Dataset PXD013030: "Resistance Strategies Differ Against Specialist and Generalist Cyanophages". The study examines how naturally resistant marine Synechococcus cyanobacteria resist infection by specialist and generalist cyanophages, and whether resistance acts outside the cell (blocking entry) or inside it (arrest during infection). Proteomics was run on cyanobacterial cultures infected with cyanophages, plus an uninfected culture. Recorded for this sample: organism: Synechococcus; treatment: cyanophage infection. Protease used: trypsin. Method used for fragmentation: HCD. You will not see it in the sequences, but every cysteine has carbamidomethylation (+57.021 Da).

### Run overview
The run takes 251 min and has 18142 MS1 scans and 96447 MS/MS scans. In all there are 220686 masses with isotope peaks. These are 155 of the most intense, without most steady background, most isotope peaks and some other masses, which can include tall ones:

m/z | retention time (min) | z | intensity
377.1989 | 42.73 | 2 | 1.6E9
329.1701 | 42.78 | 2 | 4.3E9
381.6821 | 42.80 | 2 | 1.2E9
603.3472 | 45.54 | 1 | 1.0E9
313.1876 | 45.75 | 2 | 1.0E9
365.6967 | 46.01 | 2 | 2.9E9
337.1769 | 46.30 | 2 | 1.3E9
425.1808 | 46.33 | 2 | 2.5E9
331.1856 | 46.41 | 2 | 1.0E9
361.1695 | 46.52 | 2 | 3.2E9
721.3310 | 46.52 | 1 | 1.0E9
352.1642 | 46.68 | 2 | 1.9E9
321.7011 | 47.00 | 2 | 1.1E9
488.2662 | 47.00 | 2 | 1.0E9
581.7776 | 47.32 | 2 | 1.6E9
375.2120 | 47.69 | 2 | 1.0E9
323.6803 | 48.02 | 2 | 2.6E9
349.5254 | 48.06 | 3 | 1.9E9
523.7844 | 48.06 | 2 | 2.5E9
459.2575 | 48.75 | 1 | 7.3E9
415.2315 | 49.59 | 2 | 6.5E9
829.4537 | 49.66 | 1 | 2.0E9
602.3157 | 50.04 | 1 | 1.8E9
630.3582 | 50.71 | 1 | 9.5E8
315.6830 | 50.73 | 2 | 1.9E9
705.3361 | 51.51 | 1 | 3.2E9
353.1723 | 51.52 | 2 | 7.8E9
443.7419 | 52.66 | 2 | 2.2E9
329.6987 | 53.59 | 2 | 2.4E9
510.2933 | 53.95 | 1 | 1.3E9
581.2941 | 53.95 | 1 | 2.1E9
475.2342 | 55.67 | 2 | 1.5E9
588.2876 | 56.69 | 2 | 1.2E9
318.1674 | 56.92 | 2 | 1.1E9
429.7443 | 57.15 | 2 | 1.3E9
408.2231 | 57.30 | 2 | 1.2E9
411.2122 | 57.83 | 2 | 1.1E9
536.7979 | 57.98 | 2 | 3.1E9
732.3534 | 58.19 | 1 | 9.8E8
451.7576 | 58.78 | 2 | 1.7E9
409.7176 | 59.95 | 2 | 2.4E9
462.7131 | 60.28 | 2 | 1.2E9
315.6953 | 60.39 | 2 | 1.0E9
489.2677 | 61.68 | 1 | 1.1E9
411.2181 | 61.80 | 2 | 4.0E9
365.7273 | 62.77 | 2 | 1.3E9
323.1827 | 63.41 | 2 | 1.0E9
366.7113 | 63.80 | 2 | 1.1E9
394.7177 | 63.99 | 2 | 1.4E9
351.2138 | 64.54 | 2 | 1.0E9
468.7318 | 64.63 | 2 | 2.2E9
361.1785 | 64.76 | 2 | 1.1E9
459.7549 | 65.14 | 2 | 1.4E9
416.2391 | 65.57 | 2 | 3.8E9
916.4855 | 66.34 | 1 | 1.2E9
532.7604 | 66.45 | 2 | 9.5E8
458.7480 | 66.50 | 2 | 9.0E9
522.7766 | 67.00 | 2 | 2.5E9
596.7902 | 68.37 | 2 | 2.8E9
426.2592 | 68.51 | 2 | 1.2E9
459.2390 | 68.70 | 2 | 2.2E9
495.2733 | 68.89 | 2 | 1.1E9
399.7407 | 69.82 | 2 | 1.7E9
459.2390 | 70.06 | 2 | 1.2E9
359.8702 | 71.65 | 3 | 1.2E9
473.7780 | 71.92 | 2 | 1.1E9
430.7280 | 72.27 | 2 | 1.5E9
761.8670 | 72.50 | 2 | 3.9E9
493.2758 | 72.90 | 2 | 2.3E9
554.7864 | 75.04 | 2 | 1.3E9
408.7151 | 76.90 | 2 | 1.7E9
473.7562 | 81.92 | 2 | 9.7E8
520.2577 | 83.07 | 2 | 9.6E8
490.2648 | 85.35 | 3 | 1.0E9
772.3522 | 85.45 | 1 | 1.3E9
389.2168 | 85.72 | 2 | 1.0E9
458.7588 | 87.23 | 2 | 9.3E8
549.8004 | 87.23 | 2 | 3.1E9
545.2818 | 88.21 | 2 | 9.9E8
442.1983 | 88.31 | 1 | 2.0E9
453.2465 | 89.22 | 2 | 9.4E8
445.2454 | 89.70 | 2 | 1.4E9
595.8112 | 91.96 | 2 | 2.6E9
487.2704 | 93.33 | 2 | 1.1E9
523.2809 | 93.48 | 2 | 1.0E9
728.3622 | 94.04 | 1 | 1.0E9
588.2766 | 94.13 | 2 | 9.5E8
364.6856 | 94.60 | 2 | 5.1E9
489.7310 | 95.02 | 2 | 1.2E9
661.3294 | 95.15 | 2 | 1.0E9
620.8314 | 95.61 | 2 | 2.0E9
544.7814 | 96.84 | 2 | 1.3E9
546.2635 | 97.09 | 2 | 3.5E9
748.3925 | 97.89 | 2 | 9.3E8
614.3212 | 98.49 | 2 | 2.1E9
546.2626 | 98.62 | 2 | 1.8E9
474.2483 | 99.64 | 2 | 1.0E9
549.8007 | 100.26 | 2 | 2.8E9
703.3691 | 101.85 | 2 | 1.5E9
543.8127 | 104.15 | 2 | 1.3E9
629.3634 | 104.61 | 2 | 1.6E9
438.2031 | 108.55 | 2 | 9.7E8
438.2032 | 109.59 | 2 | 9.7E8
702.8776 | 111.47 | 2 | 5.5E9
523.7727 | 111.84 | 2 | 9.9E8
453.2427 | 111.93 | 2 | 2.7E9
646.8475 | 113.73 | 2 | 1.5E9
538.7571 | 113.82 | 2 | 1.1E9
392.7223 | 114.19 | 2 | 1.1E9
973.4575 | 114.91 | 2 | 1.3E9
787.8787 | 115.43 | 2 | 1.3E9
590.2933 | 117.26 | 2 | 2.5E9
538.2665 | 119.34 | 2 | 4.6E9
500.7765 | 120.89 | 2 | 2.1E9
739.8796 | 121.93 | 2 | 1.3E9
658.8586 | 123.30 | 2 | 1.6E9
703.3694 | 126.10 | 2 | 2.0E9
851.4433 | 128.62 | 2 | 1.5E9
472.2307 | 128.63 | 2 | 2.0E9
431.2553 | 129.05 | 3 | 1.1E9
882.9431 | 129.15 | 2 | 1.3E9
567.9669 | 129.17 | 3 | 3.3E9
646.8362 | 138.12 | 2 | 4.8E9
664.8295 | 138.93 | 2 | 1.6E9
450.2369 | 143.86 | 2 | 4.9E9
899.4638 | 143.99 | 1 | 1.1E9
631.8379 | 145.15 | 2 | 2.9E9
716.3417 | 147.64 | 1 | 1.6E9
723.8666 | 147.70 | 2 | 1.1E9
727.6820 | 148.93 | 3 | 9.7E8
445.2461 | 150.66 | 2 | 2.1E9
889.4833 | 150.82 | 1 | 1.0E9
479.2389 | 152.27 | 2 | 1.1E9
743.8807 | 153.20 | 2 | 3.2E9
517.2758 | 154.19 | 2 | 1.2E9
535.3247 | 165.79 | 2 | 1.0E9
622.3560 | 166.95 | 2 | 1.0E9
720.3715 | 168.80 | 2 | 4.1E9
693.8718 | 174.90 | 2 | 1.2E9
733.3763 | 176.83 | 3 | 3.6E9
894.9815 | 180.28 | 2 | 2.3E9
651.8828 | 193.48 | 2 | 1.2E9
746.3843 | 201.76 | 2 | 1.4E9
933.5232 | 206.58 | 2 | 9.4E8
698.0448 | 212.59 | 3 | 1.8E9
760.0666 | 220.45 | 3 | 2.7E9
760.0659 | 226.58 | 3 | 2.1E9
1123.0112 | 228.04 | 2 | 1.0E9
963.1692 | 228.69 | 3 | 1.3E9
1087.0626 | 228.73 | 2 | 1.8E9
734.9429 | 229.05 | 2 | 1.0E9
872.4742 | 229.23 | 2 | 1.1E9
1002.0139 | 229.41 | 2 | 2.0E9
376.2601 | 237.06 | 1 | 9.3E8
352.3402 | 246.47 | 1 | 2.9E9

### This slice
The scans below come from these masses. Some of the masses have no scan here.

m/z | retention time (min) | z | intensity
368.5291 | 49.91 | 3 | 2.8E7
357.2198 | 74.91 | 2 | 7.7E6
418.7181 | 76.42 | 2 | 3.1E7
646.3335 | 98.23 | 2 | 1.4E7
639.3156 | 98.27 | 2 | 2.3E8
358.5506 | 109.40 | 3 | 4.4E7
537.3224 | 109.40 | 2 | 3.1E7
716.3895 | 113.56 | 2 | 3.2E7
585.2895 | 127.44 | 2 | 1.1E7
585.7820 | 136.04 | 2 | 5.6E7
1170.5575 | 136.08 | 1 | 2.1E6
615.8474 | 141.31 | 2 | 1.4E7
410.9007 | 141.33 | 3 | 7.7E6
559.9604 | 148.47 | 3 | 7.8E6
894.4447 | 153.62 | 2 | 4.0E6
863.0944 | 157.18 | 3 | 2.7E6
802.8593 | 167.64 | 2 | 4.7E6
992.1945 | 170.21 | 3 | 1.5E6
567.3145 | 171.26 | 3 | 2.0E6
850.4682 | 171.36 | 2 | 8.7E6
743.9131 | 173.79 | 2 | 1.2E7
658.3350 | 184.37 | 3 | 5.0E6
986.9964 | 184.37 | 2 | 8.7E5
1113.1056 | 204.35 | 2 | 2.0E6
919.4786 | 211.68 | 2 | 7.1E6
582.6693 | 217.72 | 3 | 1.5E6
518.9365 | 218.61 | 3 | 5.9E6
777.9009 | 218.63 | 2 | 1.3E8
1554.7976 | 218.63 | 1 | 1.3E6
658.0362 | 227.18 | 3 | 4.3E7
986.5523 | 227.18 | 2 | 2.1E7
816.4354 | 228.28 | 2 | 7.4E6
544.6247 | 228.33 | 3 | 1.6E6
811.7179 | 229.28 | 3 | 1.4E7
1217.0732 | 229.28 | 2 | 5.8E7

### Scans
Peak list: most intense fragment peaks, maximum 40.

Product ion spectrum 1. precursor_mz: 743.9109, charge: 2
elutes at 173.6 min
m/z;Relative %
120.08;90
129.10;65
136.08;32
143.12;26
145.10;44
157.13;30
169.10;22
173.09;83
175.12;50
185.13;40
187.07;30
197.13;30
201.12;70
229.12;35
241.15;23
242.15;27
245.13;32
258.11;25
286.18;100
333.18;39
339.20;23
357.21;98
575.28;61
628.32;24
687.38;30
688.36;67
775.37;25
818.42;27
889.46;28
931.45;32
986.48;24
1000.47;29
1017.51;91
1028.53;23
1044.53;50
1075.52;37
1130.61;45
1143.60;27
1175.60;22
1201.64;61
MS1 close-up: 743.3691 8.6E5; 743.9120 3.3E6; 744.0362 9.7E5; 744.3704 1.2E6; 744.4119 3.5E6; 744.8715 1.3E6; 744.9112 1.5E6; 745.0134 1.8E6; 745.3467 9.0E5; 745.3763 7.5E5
Annotation: y(3)+ at 333.18; y(5)+ at 575.28; y(6)+ at 688.36; y(9)+ at 1017.51; y(10)+ at 1130.61; y(11)+ at 1201.64; b(2)+ at 173.09; b(3)+ at 286.18; b(4)+ at 357.21; y(2)-H2O+ at 187.07; b(4)-H2O+ at 339.20; a(2)+ at 145.10; internal-AI-CO at 157.13; internal-AI at 185.13; internal-ID-CO at 201.12; internal-ID at 229.12
Putative peptide: TAIAIDTIINQKGE
How sure: 50%
Also possible: TAIAIDTILNQKGE 50%
The sequence fits with Ile and with Leu.

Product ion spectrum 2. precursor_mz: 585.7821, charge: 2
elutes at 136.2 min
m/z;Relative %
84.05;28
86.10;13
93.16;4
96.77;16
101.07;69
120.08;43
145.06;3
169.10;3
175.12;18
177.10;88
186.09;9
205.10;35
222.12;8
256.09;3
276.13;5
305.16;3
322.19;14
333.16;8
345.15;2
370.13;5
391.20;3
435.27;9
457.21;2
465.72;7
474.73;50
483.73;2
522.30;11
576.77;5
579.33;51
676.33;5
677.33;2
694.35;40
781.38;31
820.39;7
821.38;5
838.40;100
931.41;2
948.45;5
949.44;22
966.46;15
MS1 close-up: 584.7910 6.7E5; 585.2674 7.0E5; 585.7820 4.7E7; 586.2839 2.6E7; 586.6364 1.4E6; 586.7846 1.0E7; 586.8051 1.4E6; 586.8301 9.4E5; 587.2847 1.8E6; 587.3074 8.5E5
Annotation: y(1)+ at 175.12; y(2)+ at 322.19; y(3)+ at 435.27; y(4)+ at 522.30; y(5)+ at 579.33; y(6)+ at 694.35; y(7)+ at 781.38; y(7)++ at 391.20; y(8)+ at 838.40; y(9)+ at 966.46; y(9)++ at 483.73; b(2)+ at 205.10; b(3)+ at 333.16; y(6)-NH3+ at 677.33; y(8)-H2O+ at 820.39; y(8)-NH3+ at 821.38; y(9)-H2O+ at 948.45; y(9)-NH3+ at 949.44; y(9)-H2O++ at 474.73; a(2)+ at 177.10; a(3)+ at 305.16; precursor-H2O++ at 576.77; internal-GS at 145.06; internal-QG at 186.09; internal-FQ at 276.13; imm. Q-NH3 at 84.05; imm. L/I at 86.10; imm. Q at 101.07; imm. F at 120.08
Putative peptide: GFQGSN[Deamidated]GSLFR
How sure: 99%

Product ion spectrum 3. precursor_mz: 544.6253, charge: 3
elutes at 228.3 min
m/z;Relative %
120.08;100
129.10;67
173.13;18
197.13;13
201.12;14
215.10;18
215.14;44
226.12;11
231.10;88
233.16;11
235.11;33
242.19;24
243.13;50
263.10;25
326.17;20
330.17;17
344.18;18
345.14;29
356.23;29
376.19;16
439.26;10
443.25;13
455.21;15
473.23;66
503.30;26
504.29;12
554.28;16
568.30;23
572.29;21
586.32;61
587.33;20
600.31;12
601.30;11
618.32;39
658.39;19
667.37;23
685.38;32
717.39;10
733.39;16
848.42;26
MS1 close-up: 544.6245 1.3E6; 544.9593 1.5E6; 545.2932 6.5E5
Annotation: y(2)+ at 231.10; y(3)+ at 345.14; y(4)+ at 473.23; y(6)+ at 733.39; y(7)+ at 848.42; b(2)+ at 243.13; b(6)+ at 685.38; b(4)-H2O+ at 439.26; b(5)-H2O+ at 568.30; b(6)-H2O+ at 667.37; a(2)+ at 215.14; internal-VD at 215.10; internal-DF-CO at 235.11; internal-LK at 242.19; internal-DF at 263.10; internal-ELT-H2O at 326.17; internal-TEV at 330.17; internal-ELT at 344.18; internal-LKN at 356.23; internal-DFL at 376.19; internal-LTEV at 443.25; internal-FLKN at 503.30; imm. F at 120.08
Putative peptide: LELTEVVDFLKNPD
How sure: 95%

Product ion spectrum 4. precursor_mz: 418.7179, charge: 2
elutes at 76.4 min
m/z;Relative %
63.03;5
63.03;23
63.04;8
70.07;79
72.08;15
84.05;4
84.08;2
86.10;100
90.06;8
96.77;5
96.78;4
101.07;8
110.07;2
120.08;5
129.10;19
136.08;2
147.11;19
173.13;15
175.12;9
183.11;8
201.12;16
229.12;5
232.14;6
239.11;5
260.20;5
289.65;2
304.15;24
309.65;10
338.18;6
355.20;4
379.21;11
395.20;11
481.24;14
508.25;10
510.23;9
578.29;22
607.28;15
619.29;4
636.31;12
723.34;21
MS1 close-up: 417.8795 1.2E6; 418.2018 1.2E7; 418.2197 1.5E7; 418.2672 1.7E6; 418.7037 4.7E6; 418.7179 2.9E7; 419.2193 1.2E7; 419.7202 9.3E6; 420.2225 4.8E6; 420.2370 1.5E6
Annotation: y(1)+ at 175.12; y(2)+ at 232.14; y(3)+ at 379.21; y(4)+ at 508.25; y(5)+ at 636.31; y(6)+ at 723.34; b(2)+ at 201.12; y(5)-NH3+ at 619.29; y(5)-H2O++ at 309.65; b(2)-H2O+ at 183.11; a(2)+ at 173.13; imm. E-H2O at 84.05; imm. L/I at 86.10; imm. Q at 101.07; imm. F at 120.08
Putative peptide: LSQEFGR
How sure: 99%

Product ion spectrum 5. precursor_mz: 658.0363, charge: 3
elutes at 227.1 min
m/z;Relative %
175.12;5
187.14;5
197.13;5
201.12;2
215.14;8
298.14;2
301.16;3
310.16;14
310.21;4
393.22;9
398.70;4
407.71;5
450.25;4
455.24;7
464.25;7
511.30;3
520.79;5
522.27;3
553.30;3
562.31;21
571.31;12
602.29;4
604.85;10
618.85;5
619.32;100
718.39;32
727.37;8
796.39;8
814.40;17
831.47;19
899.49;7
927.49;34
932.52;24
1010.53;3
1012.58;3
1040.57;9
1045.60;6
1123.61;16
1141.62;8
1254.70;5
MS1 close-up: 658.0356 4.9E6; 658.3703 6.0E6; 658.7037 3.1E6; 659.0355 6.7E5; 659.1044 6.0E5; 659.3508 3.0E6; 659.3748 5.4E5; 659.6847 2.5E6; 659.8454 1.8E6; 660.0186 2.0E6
Annotation: y(1)+ at 175.12; y(3)+ at 393.22; y(4)+ at 522.27; y(5)+ at 619.32; y(5)++ at 310.16; y(6)+ at 718.39; y(7)+ at 831.47; y(8)+ at 932.52; y(9)+ at 1045.60; b(3)+ at 301.16; b(5)+ at 511.30; b(7)+ at 727.37; b(8)+ at 814.40; b(8)++ at 407.71; b(9)+ at 927.49; b(9)++ at 464.25; b(10)+ at 1040.57; b(10)++ at 520.79; b(11)+ at 1141.62; b(11)++ at 571.31; b(12)+ at 1254.70; b(17)++ at 899.49; y(5)-NH3+ at 602.29; b(8)-H2O+ at 796.39; b(8)-H2O++ at 398.70; b(9)-H2O++ at 455.24; b(11)-H2O+ at 1123.61; b(11)-H2O++ at 562.31; b(12)-H2O++ at 618.85; a(10)+ at 1012.58; internal-IT-CO at 187.14; internal-VP at 197.13; internal-SL at 201.12; internal-IT at 215.14; internal-PEA at 298.14; internal-LVP at 310.21
Putative peptide: SGRPITDSLLTLVPEAFR
How sure: 99%

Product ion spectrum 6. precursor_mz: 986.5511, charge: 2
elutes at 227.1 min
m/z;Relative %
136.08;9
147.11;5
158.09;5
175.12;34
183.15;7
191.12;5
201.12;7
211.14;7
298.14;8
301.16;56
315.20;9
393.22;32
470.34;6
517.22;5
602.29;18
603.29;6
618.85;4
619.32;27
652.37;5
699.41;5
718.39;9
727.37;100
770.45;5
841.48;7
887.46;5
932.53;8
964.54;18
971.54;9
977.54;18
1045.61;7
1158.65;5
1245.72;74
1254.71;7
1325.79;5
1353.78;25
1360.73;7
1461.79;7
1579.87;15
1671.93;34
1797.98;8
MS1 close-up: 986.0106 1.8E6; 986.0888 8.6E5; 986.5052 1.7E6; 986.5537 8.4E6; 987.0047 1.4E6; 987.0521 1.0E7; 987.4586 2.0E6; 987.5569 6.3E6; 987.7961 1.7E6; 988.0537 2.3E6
The same neutral mass as scan 5, at another charge and at about the same time. Shared peaks include that scan's b(7)+, b(12)+, y(1)+, y(3)+, y(5)+, y(6)+, y(8)+ and y(9)+.
Annotation: y(1)+ at 175.12; y(3)+ at 393.22; y(5)+ at 619.32; y(6)+ at 718.39; y(8)+ at 932.53; y(9)+ at 1045.61; y(11)+ at 1245.72; y(12)+ at 1360.73; y(13)+ at 1461.79; y(15)+ at 1671.93; b(3)+ at 301.16; b(7)+ at 727.37; b(12)+ at 1254.71; b(13)+ at 1353.78; b(15)+ at 1579.87; b(17)+ at 1797.98; y(1)-NH3+ at 158.09; y(5)-NH3+ at 602.29; b(12)-H2O++ at 618.85; precursor-H2O++ at 977.54; internal-PI-CO at 183.15; internal-SL at 201.12; internal-PI at 211.14; internal-PEA at 298.14
Putative peptide: SGRPITDSLLTLVPEAFR
How sure: 99%

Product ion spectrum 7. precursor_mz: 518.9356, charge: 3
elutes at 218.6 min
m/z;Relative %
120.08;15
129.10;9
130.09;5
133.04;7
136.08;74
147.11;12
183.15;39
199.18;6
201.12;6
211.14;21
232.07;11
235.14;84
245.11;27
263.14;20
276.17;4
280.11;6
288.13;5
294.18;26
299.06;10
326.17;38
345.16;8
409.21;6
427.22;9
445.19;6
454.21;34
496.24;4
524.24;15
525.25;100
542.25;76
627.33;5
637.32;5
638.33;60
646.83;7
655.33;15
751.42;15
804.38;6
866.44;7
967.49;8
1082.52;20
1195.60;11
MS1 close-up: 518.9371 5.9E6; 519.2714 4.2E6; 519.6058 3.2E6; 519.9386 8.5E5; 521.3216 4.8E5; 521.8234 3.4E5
Annotation: y(1)+ at 147.11; y(2)+ at 294.18; y(3)+ at 454.21; y(4)+ at 525.25; y(5)+ at 638.33; y(6)+ at 751.42; y(7)+ at 866.44; y(8)+ at 967.49; y(9)+ at 1082.52; y(10)+ at 1195.60; y(11)++ at 646.83; b(2)+ at 263.14; b(7)+ at 804.38; y(1)-H2O+ at 129.10; y(1)-NH3+ at 130.09; y(2)-H2O+ at 276.17; a(2)+ at 235.14; internal-PL-CO at 183.15; internal-PL at 211.14; internal-AC at 232.07; internal-PLD at 326.17; internal-LAC at 345.16; internal-PLDT at 427.22; internal-LDTD at 445.19; internal-PLDTD at 542.25; internal-PLDTDL at 655.33; imm. F at 120.08; imm. C(cam) at 133.04; imm. Y at 136.08
Putative peptide: YVPLDTDLLACFK
How sure: 99%

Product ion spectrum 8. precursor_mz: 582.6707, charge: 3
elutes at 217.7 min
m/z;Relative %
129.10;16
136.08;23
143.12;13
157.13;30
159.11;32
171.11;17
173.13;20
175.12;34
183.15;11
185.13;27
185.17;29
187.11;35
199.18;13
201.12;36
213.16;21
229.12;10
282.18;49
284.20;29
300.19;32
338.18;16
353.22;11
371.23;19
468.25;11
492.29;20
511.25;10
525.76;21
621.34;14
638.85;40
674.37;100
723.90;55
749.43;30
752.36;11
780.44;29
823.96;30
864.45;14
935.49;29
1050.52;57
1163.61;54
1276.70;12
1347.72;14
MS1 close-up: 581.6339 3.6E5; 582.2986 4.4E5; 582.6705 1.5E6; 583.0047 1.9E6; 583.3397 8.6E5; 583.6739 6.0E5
Annotation: y(1)+ at 175.12; y(4)+ at 492.29; y(5)+ at 621.34; y(6)+ at 749.43; y(7)+ at 864.45; y(8)+ at 935.49; y(8)++ at 468.25; y(9)+ at 1050.52; y(9)++ at 525.76; y(10)+ at 1163.61; y(11)++ at 638.85; y(12)+ at 1347.72; y(12)++ at 674.37; y(13)++ at 723.90; y(14)++ at 780.44; y(15)++ at 823.96; b(2)+ at 187.11; b(3)+ at 300.19; b(3)-H2O+ at 282.18; a(2)+ at 159.11; internal-VA-CO at 143.12; internal-AI-CO at 157.13; internal-VA at 171.11; internal-SL-CO at 173.13; internal-AI at 185.13; internal-LV-CO at 185.17; internal-SL at 201.12; internal-LV at 213.16; internal-LD at 229.12; internal-LVA at 284.20; internal-SLVA at 371.23
Putative peptide: VSLVAILDADKEGFLR
How sure: 90%

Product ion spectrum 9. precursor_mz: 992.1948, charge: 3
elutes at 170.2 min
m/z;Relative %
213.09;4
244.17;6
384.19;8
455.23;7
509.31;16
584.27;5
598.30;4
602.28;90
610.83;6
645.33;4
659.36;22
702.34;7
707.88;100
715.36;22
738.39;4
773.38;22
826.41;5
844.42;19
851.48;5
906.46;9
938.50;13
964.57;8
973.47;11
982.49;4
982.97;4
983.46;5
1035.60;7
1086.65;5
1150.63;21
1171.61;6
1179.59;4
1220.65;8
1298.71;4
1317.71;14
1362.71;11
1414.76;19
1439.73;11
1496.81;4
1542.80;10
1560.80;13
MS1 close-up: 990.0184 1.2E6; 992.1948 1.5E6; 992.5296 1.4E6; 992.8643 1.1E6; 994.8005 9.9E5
Annotation: y(2)+ at 244.17; y(5)+ at 509.31; y(12)+ at 1220.65; y(12)++ at 610.83; y(13)+ at 1317.71; y(13)++ at 659.36; y(14)+ at 1414.76; y(14)++ at 707.88; b(6)+ at 738.39; b(7)+ at 851.48; b(8)+ at 964.57; b(9)+ at 1035.60; b(10)+ at 1150.63; b(12)+ at 1362.71; b(14)+ at 1560.80; b(12)-CH4SO+ at 1298.71; b(14)-CH4SO+ at 1496.81; b(14)-H2O+ at 1542.80; b(18)-NH3++ at 982.49; internal-DP at 213.09
Putative peptide: IVLQHM[Oxidation]LIADPDPTPPPEGVSLEPPAPK
How sure: 85%
Also possible: IVLQH[Oxidation]MLIADPDPTPPPEGVSLEPPAPK 5%
The peaks do not settle the modification site.

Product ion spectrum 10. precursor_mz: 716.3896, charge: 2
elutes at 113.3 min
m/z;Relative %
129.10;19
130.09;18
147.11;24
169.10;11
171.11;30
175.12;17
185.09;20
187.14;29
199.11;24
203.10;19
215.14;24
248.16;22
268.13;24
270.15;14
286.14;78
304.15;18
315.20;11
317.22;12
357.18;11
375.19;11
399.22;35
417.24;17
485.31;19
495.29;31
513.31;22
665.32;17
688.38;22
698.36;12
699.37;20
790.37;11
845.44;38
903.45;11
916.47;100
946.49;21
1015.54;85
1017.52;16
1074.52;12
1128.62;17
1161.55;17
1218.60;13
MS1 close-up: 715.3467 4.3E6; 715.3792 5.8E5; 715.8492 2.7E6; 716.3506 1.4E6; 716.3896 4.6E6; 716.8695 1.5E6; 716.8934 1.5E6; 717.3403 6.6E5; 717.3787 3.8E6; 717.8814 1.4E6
Annotation: y(1)+ at 147.11; y(8)+ at 845.44; y(9)+ at 916.47; y(10)+ at 1015.54; y(11)+ at 1128.62; b(2)+ at 203.10; b(3)+ at 304.15; b(4)+ at 417.24; y(1)-H2O+ at 129.10; y(1)-NH3+ at 130.09; y(7)-NH3+ at 699.37; b(2)-H2O+ at 185.09; b(3)-H2O+ at 286.14; b(4)-H2O+ at 399.22; internal-VA at 171.11; internal-TI-CO at 187.14; internal-TI at 215.14; internal-VAEG at 357.18
Putative peptide: TTTIVAEGNEVAVK
How sure: 99%

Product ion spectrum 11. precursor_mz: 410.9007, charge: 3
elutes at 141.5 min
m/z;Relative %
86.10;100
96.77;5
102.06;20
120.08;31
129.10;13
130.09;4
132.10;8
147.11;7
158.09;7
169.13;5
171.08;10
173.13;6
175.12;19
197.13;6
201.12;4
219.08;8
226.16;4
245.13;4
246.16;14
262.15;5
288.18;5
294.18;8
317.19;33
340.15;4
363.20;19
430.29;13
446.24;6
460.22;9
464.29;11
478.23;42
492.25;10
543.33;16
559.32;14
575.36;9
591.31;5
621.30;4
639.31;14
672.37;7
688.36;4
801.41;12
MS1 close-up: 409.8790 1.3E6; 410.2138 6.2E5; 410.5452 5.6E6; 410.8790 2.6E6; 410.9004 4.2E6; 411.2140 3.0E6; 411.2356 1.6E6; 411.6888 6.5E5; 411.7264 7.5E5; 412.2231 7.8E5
Annotation: y(1)+ at 175.12; y(2)+ at 246.16; y(3)+ at 317.19; y(5)+ at 559.32; y(6)+ at 688.36; b(2)+ at 226.16; b(5)+ at 543.33; b(6)+ at 672.37; b(7)+ at 801.41; y(1)-NH3+ at 158.09; imm. L/I at 86.10; imm. E at 102.06; imm. F at 120.08
Putative peptide: KPFGLEELAAR
How sure: 99%

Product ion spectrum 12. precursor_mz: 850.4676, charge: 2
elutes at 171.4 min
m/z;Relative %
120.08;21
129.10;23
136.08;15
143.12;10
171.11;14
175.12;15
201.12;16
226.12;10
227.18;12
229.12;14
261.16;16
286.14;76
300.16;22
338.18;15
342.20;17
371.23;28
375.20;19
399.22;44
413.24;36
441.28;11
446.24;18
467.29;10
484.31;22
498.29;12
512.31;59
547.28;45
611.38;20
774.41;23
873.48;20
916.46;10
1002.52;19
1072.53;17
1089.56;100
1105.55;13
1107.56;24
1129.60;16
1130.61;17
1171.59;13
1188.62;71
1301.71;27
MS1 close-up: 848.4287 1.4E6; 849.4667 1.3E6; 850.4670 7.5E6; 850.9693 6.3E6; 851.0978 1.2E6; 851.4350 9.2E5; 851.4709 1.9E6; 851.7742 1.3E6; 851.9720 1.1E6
Annotation: y(2)+ at 261.16; y(3)+ at 375.20; y(4)+ at 446.24; y(5)+ at 547.28; y(7)+ at 774.41; y(8)+ at 873.48; y(9)+ at 1002.52; y(10)+ at 1089.56; y(11)+ at 1188.62; y(12)+ at 1301.71; b(2)+ at 171.11; b(3)+ at 286.14; b(4)+ at 399.22; b(5)+ at 512.31; b(6)+ at 611.38; y(10)-NH3+ at 1072.53; y(11)-NH3+ at 1171.59; a(2)+ at 143.12; a(4)+ at 371.23; a(5)+ at 484.31; internal-DL-CO at 201.12; internal-LL at 227.18; internal-DL at 229.12; internal-ADL at 300.16; internal-DLL at 342.20; internal-ADLL at 413.24; internal-DLLV at 441.28
Putative peptide: VADLLVSEVNITANKN
How sure: 99%

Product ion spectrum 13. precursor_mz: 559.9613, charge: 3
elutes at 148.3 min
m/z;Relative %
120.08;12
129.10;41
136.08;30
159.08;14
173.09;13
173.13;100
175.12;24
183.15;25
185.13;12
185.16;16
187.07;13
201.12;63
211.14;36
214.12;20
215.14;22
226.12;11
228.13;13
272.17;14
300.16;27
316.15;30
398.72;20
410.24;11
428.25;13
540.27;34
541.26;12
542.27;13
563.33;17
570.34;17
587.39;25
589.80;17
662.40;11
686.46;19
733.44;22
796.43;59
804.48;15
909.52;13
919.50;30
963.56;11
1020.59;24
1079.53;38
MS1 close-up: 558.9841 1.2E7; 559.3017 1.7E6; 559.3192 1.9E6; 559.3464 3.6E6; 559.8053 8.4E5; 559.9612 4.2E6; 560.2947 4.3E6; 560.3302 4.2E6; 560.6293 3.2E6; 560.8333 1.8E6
Annotation: no ion series assigned
Putative peptide: no confident match

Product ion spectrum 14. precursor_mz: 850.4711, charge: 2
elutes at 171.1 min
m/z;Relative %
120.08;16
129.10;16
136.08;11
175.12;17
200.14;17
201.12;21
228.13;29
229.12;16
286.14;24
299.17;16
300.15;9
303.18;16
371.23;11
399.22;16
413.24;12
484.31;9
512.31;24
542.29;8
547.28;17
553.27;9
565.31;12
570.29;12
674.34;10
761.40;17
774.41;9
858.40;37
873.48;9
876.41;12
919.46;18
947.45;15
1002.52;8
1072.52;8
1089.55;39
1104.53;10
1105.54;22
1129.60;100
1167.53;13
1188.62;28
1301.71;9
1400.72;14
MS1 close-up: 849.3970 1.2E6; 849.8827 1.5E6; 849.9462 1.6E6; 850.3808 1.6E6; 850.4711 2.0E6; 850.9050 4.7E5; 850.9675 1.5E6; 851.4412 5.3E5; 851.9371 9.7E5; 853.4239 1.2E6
Same precursor as scan 12 and at about the same time. Shared peaks include that scan's b(5)+, y(5)+, y(7)+, y(8)+, y(9)+, y(10)+, y(11)+ and y(12)+.
Annotation: y(5)+ at 547.28; y(7)+ at 774.41; y(8)+ at 873.48; y(9)+ at 1002.52; y(10)+ at 1089.55; y(11)+ at 1188.62; y(12)+ at 1301.71; b(3)+ at 286.14; b(4)+ at 399.22; b(5)+ at 512.31; y(10)-NH3+ at 1072.52; a(4)+ at 371.23; a(5)+ at 484.31; internal-ADLL at 413.24
Putative peptide: VADLLVSEVNITANKN
How sure: 99%

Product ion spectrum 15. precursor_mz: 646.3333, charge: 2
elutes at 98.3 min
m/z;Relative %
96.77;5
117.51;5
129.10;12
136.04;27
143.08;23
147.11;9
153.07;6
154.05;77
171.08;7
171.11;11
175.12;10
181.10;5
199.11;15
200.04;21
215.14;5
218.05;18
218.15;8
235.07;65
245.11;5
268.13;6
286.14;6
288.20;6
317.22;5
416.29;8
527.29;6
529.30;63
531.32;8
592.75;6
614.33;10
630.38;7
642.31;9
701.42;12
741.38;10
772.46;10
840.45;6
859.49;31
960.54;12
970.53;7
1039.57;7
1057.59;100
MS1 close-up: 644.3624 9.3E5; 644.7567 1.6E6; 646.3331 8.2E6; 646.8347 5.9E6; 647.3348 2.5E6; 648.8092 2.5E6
Annotation: y(1)+ at 147.11; y(2)+ at 218.15; y(3)+ at 317.22; y(4)+ at 416.29; y(5)+ at 531.32; y(6)+ at 630.38; y(7)+ at 701.42; y(8)+ at 772.46; y(9)+ at 859.49; y(10)+ at 960.54; y(11)+ at 1057.59; y(11)++ at 529.30; b(2)+ at 235.07; y(1)-H2O+ at 129.10; y(11)-H2O+ at 1039.57; b(2)-CH4SO+ at 171.08; b(3)-CH4SO+ at 268.13; precursor-CH4SO++ at 614.33; internal-AA at 143.08; internal-AV at 171.11; internal-PT-H2O at 181.10; internal-PT at 199.11; internal-PTS at 286.14; internal-PTSAAV at 527.29
Putative peptide: SM[Oxidation]PTSAAVDVVAK
How sure: 99%

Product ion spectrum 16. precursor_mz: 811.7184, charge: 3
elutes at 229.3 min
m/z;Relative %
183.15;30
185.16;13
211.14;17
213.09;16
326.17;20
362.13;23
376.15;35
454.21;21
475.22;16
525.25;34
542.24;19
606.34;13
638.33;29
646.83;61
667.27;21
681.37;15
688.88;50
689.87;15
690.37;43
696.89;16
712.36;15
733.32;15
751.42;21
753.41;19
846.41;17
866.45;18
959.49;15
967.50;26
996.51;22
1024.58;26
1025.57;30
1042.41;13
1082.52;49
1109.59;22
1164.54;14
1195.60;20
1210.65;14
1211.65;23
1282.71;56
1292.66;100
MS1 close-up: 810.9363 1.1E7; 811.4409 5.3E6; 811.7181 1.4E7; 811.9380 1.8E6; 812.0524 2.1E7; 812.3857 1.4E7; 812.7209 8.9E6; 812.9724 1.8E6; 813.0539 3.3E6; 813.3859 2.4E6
Against scan 7, this peptide measures about 878.35 Da heavier. Recurring here: that scan's y(4)+, y(5)+, y(6)+, y(7)+, y(8)+, y(9)+, y(10)+ and y(11)++.
Annotation: y(3)+ at 454.21; y(4)+ at 525.25; y(5)+ at 638.33; y(6)+ at 751.42; y(7)+ at 866.45; y(8)+ at 967.50; y(9)+ at 1082.52; y(10)+ at 1195.60; y(11)+ at 1292.66; y(11)++ at 646.83; b(5)+ at 667.27; b(8)+ at 1042.41; b(3)-H2O+ at 362.13; internal-PL-CO at 183.15; internal-PL at 211.14; internal-PD at 213.09; internal-PLD at 326.17; internal-PDY at 376.15; internal-PDYV at 475.22; internal-PLDTD at 542.24
Putative peptide: DTYWTPDYVPLDTDLLACFK
How sure: 99%

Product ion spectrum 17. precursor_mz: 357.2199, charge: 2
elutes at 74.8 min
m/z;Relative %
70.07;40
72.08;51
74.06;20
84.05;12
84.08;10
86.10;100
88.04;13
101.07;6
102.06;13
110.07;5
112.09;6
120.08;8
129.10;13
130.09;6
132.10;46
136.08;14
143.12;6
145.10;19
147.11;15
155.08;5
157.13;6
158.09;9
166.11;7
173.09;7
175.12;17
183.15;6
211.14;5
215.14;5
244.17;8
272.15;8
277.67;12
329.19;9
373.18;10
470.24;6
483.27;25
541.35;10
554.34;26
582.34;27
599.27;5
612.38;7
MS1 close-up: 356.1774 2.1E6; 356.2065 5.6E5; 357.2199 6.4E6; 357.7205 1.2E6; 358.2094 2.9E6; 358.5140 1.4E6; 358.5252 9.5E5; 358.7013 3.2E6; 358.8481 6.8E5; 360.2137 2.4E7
Annotation: y(1)+ at 132.10; y(5)+ at 541.35; y(6)+ at 612.38; b(2)+ at 173.09; b(3)+ at 329.19; b(5)+ at 483.27; b(6)+ at 582.34; b(2)-H2O+ at 155.08; a(1)+ at 74.06; a(2)+ at 145.10; a(6)+ at 554.34; imm. P at 70.07; imm. V at 72.08; imm. L/I at 86.10; imm. R-NH3 at 112.09
Putative peptide: TARPGVL
How sure: 45%
Also possible: TARPGVI 45%
The sequence fits with Ile and with Leu.

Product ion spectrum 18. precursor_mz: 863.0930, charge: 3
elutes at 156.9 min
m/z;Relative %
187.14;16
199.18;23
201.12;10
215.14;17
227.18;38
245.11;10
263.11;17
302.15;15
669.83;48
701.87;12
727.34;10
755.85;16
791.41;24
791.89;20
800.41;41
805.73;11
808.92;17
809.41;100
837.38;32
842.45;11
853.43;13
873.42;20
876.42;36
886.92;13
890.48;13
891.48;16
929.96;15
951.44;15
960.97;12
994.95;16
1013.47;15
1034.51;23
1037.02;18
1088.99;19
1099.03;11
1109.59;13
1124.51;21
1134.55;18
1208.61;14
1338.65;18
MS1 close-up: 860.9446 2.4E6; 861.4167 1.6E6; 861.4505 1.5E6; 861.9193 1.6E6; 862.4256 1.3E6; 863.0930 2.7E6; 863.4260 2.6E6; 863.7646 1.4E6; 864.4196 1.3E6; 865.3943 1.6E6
Annotation: y(7)+ at 876.42; y(11)+ at 1338.65; y(11)++ at 669.83; y(12)++ at 727.34; y(13)++ at 755.85; y(14)++ at 837.38; y(15)++ at 886.92; y(16)++ at 951.44; y(17)++ at 994.95; y(19)++ at 1088.99; y(20)++ at 1124.51; b(2)+ at 227.18; a(2)+ at 199.18
Putative peptide: LLLASTSEVYGDPEVHPQPESYR
How sure: 99%

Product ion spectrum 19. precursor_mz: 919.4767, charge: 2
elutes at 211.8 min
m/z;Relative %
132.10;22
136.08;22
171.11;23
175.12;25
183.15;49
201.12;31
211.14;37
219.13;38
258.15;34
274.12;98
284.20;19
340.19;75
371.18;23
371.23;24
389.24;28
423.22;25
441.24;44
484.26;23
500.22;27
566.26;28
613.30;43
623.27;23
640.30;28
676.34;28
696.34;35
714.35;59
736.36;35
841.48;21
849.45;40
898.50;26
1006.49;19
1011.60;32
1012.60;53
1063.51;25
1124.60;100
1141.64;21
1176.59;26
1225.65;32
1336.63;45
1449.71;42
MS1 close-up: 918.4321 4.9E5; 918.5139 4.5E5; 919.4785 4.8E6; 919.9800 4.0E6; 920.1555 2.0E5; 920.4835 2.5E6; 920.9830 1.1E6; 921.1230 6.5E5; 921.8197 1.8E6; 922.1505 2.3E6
Annotation: y(1)+ at 132.10; y(2)+ at 219.13; y(4)+ at 389.24; y(9)+ at 841.48; y(10)+ at 898.50; y(12)+ at 1124.60; y(13)+ at 1225.65; b(2)+ at 274.12; b(3)+ at 371.18; b(4)+ at 484.26; b(5)+ at 613.30; b(6)+ at 714.35; b(13)+ at 1336.63; b(14)+ at 1449.71; y(2)-H2O+ at 201.12; y(3)-H2O+ at 258.15; y(4)-H2O+ at 371.23; b(6)-H2O+ at 696.34; internal-GL at 171.11; internal-PI-CO at 183.15; internal-PI at 211.14; internal-GLI at 284.20; internal-PIE at 340.19; internal-PIET at 441.24; internal-CPIE at 500.22; internal-PEGPNA at 566.26
Putative peptide: ICPIETPEGPNAGLIGSL
How sure: 99%

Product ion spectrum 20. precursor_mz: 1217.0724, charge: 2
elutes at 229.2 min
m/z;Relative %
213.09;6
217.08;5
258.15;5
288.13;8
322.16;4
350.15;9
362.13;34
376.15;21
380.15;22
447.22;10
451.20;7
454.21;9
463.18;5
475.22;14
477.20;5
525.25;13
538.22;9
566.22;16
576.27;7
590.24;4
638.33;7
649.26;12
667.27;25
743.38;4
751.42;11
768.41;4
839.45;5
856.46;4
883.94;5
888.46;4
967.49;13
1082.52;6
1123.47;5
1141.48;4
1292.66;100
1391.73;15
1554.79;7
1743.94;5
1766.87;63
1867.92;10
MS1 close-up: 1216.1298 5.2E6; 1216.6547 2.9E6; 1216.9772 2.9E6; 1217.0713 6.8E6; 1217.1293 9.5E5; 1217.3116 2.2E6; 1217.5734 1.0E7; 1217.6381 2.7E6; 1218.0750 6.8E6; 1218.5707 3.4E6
The same neutral mass as scan 16, at another charge and at about the same time. Shared peaks include that scan's b(5)+, y(3)+, y(4)+, y(5)+, y(6)+, y(8)+, y(9)+ and y(11)+.
Annotation: y(3)+ at 454.21; y(4)+ at 525.25; y(5)+ at 638.33; y(6)+ at 751.42; y(8)+ at 967.49; y(9)+ at 1082.52; y(11)+ at 1292.66; y(12)+ at 1391.73; y(13)+ at 1554.79; y(15)+ at 1766.87; y(15)++ at 883.94; y(16)+ at 1867.92; b(2)+ at 217.08; b(3)+ at 380.15; b(4)+ at 566.22; b(5)+ at 667.27; b(9)+ at 1141.48; b(3)-H2O+ at 362.13; b(5)-H2O+ at 649.26; b(9)-H2O+ at 1123.47; internal-PD at 213.09; internal-WT at 288.13; internal-YW-CO at 322.16; internal-YW at 350.15; internal-PDY at 376.15; internal-TYW at 451.20; internal-PDYV at 475.22; internal-TPDY at 477.20
Putative peptide: DTYWTPDYVPLDTDLLACFK
How sure: 99%

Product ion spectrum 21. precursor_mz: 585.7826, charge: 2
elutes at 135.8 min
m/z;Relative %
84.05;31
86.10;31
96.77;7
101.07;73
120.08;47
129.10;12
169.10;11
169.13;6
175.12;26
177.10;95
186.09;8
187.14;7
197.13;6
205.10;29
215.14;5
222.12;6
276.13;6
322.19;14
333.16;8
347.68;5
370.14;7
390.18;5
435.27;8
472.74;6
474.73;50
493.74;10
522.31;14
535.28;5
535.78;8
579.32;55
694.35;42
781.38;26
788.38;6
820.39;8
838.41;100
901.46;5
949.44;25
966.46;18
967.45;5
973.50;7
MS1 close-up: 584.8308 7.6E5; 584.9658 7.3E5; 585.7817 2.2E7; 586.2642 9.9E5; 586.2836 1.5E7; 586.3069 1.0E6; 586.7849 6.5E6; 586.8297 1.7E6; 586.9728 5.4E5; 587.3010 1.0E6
The same precursor as scan 2 and at about the same time. Recurring here: that scan's y(2)+, y(3)+, y(4)+, y(5)+, y(6)+, y(7)+, y(8)+ and y(9)+.
Annotation: y(1)+ at 175.12; y(2)+ at 322.19; y(3)+ at 435.27; y(4)+ at 522.31; y(5)+ at 579.32; y(6)+ at 694.35; y(6)++ at 347.68; y(7)+ at 781.38; y(8)+ at 838.41; y(9)+ at 966.46; b(2)+ at 205.10; b(3)+ at 333.16; b(4)+ at 390.18; y(8)-H2O+ at 820.39; y(9)-NH3+ at 949.44; y(9)-H2O++ at 474.73; a(2)+ at 177.10; internal-QG at 186.09; internal-FQ at 276.13; imm. Q-NH3 at 84.05; imm. L/I at 86.10; imm. Q at 101.07; imm. F at 120.08
Putative peptide: GFQGSN[Deamidated]GSLFR
How sure: 99%

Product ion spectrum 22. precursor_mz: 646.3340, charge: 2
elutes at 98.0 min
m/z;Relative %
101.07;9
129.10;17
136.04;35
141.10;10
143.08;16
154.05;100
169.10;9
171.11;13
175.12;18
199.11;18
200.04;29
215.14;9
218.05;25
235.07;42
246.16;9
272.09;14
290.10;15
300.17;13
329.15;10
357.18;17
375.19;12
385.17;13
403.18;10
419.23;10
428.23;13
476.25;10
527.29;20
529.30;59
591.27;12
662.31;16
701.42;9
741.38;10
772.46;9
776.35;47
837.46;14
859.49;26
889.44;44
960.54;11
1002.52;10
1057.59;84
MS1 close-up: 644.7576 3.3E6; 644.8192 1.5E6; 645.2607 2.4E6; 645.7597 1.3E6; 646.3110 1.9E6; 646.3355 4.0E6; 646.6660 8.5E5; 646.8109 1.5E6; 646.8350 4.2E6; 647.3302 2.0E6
Same precursor as scan 15 and at about the same time. The peaks in common include scan 15's b(2)+, y(7)+, y(8)+, y(9)+, y(10)+, y(11)+ and y(11)++.
Annotation: y(7)+ at 701.42; y(8)+ at 772.46; y(9)+ at 859.49; y(10)+ at 960.54; y(11)+ at 1057.59; y(11)++ at 529.30; b(2)+ at 235.07; y(1)-H2O+ at 129.10; internal-PTSA at 357.18
Putative peptide: SM[Oxidation]PTSAAVDVVAK
How sure: 90%

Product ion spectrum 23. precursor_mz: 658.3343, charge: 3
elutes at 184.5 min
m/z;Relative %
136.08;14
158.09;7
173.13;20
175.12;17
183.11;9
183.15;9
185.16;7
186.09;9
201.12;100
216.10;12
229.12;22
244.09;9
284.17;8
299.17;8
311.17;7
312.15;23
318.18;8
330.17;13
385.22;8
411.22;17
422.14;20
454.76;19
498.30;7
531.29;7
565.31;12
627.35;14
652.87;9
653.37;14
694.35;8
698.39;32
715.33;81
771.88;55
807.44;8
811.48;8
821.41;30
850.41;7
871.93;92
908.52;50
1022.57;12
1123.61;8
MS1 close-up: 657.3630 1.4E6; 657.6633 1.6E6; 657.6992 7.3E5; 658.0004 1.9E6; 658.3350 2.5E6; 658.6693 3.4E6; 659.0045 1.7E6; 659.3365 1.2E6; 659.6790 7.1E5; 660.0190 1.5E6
Annotation: y(2)+ at 284.17; y(3)+ at 385.22; y(4)+ at 498.30; y(5)+ at 627.35; y(6)+ at 698.39; y(8)+ at 908.52; y(8)++ at 454.76; y(9)+ at 1022.57; y(10)+ at 1123.61; b(2)+ at 201.12; b(2)-H2O+ at 183.11; b(3)-H2O+ at 311.17; b(3)-NH3+ at 312.15; a(2)+ at 173.13; internal-PLAE at 411.22
Putative peptide: LSQFMDQTNPLAELTHK
How sure: 99%

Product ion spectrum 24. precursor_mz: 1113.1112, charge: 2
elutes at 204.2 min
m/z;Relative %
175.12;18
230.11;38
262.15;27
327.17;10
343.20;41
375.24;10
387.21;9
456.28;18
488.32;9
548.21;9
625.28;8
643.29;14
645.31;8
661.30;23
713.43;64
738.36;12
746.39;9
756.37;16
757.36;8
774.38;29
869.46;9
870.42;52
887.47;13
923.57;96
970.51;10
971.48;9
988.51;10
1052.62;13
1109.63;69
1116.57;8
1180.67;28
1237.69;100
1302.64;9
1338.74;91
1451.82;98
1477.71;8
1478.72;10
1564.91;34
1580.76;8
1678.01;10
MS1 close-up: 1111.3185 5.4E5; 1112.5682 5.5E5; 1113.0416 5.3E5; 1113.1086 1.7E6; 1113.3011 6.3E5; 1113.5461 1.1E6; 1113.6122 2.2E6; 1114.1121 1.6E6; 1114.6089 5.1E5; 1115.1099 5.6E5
Annotation: y(1)+ at 175.12; y(2)+ at 262.15; y(3)+ at 375.24; y(4)+ at 488.32; y(6)+ at 713.43; y(8)+ at 923.57; y(9)+ at 1052.62; y(10)+ at 1109.63; y(11)+ at 1180.67; y(12)+ at 1237.69; y(13)+ at 1338.74; y(14)+ at 1451.82; y(15)+ at 1564.91; b(5)+ at 548.21; b(6)+ at 661.30; b(7)+ at 774.38; b(8)+ at 887.47; b(9)+ at 988.51; b(11)+ at 1116.57; b(13)+ at 1302.64; b(6)-H2O+ at 643.29; b(7)-H2O+ at 756.37; b(7)-NH3+ at 757.36; b(8)-H2O+ at 869.46; b(9)-H2O+ at 970.51; b(9)-NH3+ at 971.48; a(7)+ at 746.39; internal-TQ at 230.11; internal-LTGA at 343.20; internal-CLI at 387.21
Putative peptide: ASTQCLILTGAGEPLPQLISR
How sure: 99%

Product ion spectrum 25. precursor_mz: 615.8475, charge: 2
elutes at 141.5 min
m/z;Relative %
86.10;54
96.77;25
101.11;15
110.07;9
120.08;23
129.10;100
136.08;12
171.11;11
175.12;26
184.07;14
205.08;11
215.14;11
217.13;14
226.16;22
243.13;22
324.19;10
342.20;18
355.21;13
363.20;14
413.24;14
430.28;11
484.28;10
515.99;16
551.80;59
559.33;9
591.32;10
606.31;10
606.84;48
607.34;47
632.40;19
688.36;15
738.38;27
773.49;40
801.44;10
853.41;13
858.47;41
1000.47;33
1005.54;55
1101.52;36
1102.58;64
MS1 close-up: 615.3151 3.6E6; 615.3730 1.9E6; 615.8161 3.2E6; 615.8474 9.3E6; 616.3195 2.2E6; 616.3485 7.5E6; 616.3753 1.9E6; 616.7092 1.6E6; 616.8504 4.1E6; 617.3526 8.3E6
The same neutral mass as scan 11, in a different charge state and at about the same time. Shared peaks include scan 11's b(2)+, y(1)+, y(5)+ and y(6)+.
Annotation: y(1)+ at 175.12; y(4)+ at 430.28; y(5)+ at 559.33; y(6)+ at 688.36; y(7)+ at 801.44; y(8)+ at 858.47; y(9)+ at 1005.54; y(10)+ at 1102.58; y(10)++ at 551.80; b(2)+ at 226.16; b(3)-H2O+ at 355.21; a(1)+ at 101.11; precursor-H2O++ at 606.84; precursor-NH3++ at 607.34; internal-GL at 171.11; internal-LE-CO at 215.14; internal-LE at 243.13; imm. L/I at 86.10; imm. F at 120.08
Putative peptide: KPFGLEELAAR
How sure: 99%

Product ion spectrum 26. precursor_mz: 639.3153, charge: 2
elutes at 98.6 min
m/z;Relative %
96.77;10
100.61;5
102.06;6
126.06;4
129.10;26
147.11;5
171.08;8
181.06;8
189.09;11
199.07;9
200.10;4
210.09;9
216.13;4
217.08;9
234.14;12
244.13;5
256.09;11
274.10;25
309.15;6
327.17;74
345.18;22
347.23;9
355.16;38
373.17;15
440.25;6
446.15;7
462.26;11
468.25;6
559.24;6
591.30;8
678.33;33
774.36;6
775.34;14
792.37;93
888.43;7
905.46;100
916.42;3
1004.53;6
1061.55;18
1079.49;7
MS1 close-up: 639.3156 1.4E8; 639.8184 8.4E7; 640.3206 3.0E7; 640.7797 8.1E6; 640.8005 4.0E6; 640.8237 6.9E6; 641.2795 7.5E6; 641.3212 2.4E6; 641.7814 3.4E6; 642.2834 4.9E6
Annotation: no ion series assigned
Putative peptide: unknown

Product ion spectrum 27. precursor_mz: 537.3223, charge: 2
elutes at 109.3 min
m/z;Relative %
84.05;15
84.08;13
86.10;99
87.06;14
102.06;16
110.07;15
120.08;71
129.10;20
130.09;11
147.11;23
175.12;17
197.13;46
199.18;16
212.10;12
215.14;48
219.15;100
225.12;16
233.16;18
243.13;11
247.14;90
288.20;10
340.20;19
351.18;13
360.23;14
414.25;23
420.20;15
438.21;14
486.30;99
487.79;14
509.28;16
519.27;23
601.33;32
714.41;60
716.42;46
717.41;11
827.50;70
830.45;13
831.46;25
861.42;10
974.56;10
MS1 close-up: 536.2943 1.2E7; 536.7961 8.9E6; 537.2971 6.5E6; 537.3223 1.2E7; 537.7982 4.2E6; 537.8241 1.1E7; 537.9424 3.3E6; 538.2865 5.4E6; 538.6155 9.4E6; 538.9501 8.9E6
Annotation: y(1)+ at 147.11; y(4)+ at 486.30; y(5)+ at 601.33; y(6)+ at 714.41; y(7)+ at 827.50; y(7)++ at 414.25; y(8)++ at 487.79; b(2)+ at 247.14; b(3)+ at 360.23; y(1)-H2O+ at 129.10; y(1)-NH3+ at 130.09; a(2)+ at 219.15; internal-PN at 212.10; internal-PNK at 340.20; imm. K-NH3 at 84.08; imm. L/I at 86.10; imm. N at 87.06; imm. F at 120.08
Putative peptide: VFIIDPNKK
How sure: 99%

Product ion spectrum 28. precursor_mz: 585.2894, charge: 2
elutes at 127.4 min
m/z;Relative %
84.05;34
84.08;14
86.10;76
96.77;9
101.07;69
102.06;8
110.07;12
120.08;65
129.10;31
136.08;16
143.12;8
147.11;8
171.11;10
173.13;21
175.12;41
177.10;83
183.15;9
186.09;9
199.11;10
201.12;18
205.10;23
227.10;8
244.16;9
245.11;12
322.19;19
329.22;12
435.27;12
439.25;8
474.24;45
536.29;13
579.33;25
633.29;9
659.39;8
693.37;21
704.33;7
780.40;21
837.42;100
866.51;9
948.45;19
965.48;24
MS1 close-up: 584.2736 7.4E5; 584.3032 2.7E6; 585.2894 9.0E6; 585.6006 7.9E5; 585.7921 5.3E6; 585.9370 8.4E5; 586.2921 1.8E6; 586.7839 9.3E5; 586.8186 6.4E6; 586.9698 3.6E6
Compared with scan 2, the neutral mass is about 0.99 Da lighter. Recurring here: that scan's b(2)+, y(1)+, y(2)+, y(3)+ and y(5)+. Shifted by that mass: scan 2's y(6)+ to 693.37, y(7)+ to 780.40, y(8)+ to 837.42, y(9)+ to 965.48.
Annotation: y(1)+ at 175.12; y(2)+ at 322.19; y(3)+ at 435.27; y(5)+ at 579.33; y(6)+ at 693.37; y(7)+ at 780.40; y(8)+ at 837.42; y(9)+ at 965.48; b(2)+ at 205.10; y(9)-NH3+ at 948.45; y(9)-H2O++ at 474.24; a(2)+ at 177.10; internal-SL-CO at 173.13; internal-QG at 186.09; internal-SL at 201.12; imm. Q-NH3 at 84.05; imm. L/I at 86.10; imm. Q at 101.07; imm. F at 120.08
Putative peptide: GFQGSNGSLFR
How sure: 99%

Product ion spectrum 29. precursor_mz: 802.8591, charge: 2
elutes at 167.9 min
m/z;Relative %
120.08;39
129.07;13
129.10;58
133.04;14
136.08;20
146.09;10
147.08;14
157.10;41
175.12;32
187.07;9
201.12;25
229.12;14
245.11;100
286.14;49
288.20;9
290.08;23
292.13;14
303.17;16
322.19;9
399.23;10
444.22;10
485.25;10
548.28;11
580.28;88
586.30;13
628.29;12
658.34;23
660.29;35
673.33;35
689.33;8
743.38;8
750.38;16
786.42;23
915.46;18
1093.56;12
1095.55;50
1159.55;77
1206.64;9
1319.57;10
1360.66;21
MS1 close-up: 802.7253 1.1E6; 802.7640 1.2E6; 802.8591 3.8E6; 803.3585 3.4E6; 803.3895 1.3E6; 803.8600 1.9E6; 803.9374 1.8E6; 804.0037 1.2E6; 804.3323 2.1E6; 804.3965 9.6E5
Annotation: y(1)+ at 175.12; y(2)+ at 322.19; y(3)+ at 485.25; y(4)+ at 586.30; y(5)+ at 673.33; y(6)+ at 786.42; y(7)+ at 915.46; y(9)+ at 1159.55; y(9)++ at 580.28; y(10)+ at 1319.57; y(10)++ at 660.29; b(2)+ at 157.10; b(3)+ at 286.14; y(9)-CH4SO+ at 1095.55; y(9)-CH4SO++ at 548.28; y(10)-CH4SO++ at 628.29; a(2)+ at 129.10; internal-LS at 201.12; internal-VE at 229.12; internal-EC at 290.08; imm. F at 120.08; imm. C(cam) at 133.04; imm. Y at 136.08
Putative peptide: GVECPM[Oxidation]ELSTYFR
How sure: 99%

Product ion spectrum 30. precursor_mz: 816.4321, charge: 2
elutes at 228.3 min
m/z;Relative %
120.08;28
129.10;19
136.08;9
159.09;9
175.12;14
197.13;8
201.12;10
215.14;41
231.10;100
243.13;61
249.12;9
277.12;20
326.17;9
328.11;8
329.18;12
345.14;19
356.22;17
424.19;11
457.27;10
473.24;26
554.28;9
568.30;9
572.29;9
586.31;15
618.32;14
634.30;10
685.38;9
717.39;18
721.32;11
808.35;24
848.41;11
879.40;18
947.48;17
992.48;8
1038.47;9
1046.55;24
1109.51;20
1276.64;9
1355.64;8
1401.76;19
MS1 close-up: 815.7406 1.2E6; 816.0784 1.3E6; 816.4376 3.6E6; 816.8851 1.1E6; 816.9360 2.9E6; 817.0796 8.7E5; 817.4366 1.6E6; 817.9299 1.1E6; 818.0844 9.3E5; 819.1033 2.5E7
Same neutral mass as scan 3, at another charge and at about the same time. The peaks in common include scan 3's b(2)+, b(6)+, y(2)+, y(3)+, y(4)+ and y(7)+.
Annotation: y(2)+ at 231.10; y(3)+ at 345.14; y(4)+ at 473.24; y(7)+ at 848.41; y(8)+ at 947.48; y(11)+ at 1276.64; b(2)+ at 243.13; b(3)+ at 356.22; b(4)+ at 457.27; b(5)+ at 586.31; b(6)+ at 685.38; b(9)+ at 1046.55; b(12)+ at 1401.76; y(3)-NH3+ at 328.11; b(5)-H2O+ at 568.30; a(2)+ at 215.14; imm. F at 120.08
Putative peptide: LELTEVVDFLKNPD
How sure: 99%

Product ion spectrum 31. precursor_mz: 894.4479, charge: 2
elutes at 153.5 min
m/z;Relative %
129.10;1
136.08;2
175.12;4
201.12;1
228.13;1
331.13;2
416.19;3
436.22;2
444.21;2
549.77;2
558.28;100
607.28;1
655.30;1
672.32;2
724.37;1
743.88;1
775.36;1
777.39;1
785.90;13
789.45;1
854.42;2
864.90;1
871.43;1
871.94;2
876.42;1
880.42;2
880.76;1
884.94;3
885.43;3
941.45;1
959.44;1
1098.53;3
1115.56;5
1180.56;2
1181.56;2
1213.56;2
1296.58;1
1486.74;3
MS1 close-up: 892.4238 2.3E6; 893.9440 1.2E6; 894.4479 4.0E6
Annotation: y(1)+ at 175.12; y(7)+ at 871.43; y(7)++ at 436.22; y(9)+ at 1115.56; y(9)++ at 558.28; y(13)++ at 785.90; b(3)+ at 331.13; b(4)+ at 444.21; b(6)+ at 672.32; y(7)-NH3+ at 854.42; y(9)-NH3+ at 1098.53; y(9)-NH3++ at 549.77; y(10)-NH3+ at 1213.56; y(10)-NH3++ at 607.28; y(13)-NH3++ at 777.39; b(6)-NH3+ at 655.30; precursor-H2O++ at 884.94; precursor-NH3++ at 885.43; internal-NL at 228.13
Putative peptide: TDNLLDPFPEEANRR via the M+1 peak
How sure: 90%

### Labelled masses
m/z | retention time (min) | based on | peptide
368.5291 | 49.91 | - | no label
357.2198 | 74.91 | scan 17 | TARPGVL (I or L uncertain)
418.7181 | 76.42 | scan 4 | LSQEFGR
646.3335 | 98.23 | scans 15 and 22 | SM[Oxidation]PTSAAVDVVAK
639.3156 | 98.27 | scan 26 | no label
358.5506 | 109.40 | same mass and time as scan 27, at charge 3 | VFIIDPNKK
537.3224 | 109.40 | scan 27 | VFIIDPNKK
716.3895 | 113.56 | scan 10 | TTTIVAEGNEVAVK
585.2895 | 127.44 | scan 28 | GFQGSNGSLFR
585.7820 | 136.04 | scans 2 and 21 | GFQGSN[Deamidated]GSLFR
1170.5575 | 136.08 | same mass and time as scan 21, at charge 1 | GFQGSN[Deamidated]GSLFR
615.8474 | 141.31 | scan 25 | KPFGLEELAAR
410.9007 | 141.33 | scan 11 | KPFGLEELAAR
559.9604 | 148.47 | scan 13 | no label
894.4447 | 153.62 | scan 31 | TDNLLDPFPEEANRR via the M+1 peak
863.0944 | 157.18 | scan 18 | LLLASTSEVYGDPEVHPQPESYR
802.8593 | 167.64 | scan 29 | GVECPM[Oxidation]ELSTYFR
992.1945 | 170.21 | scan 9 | IVLQHM[Oxidation]LIADPDPTPPPEGVSLEPPAPK (site uncertain)
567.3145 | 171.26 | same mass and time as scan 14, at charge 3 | VADLLVSEVNITANKN
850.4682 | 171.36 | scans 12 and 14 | VADLLVSEVNITANKN
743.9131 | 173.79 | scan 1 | TAIAIDTIINQKGE (I or L uncertain)
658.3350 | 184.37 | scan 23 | LSQFMDQTNPLAELTHK
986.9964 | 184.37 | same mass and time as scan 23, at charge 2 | LSQFMDQTNPLAELTHK
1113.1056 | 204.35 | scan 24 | ASTQCLILTGAGEPLPQLISR
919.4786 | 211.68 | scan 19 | ICPIETPEGPNAGLIGSL
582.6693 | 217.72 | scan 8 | VSLVAILDADKEGFLR
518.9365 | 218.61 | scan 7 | YVPLDTDLLACFK
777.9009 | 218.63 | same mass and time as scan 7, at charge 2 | YVPLDTDLLACFK
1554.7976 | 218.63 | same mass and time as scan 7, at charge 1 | YVPLDTDLLACFK
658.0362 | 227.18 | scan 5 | SGRPITDSLLTLVPEAFR
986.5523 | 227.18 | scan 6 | SGRPITDSLLTLVPEAFR
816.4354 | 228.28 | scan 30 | LELTEVVDFLKNPD
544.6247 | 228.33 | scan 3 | LELTEVVDFLKNPD
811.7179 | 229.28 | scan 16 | DTYWTPDYVPLDTDLLACFK
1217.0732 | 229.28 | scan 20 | DTYWTPDYVPLDTDLLACFK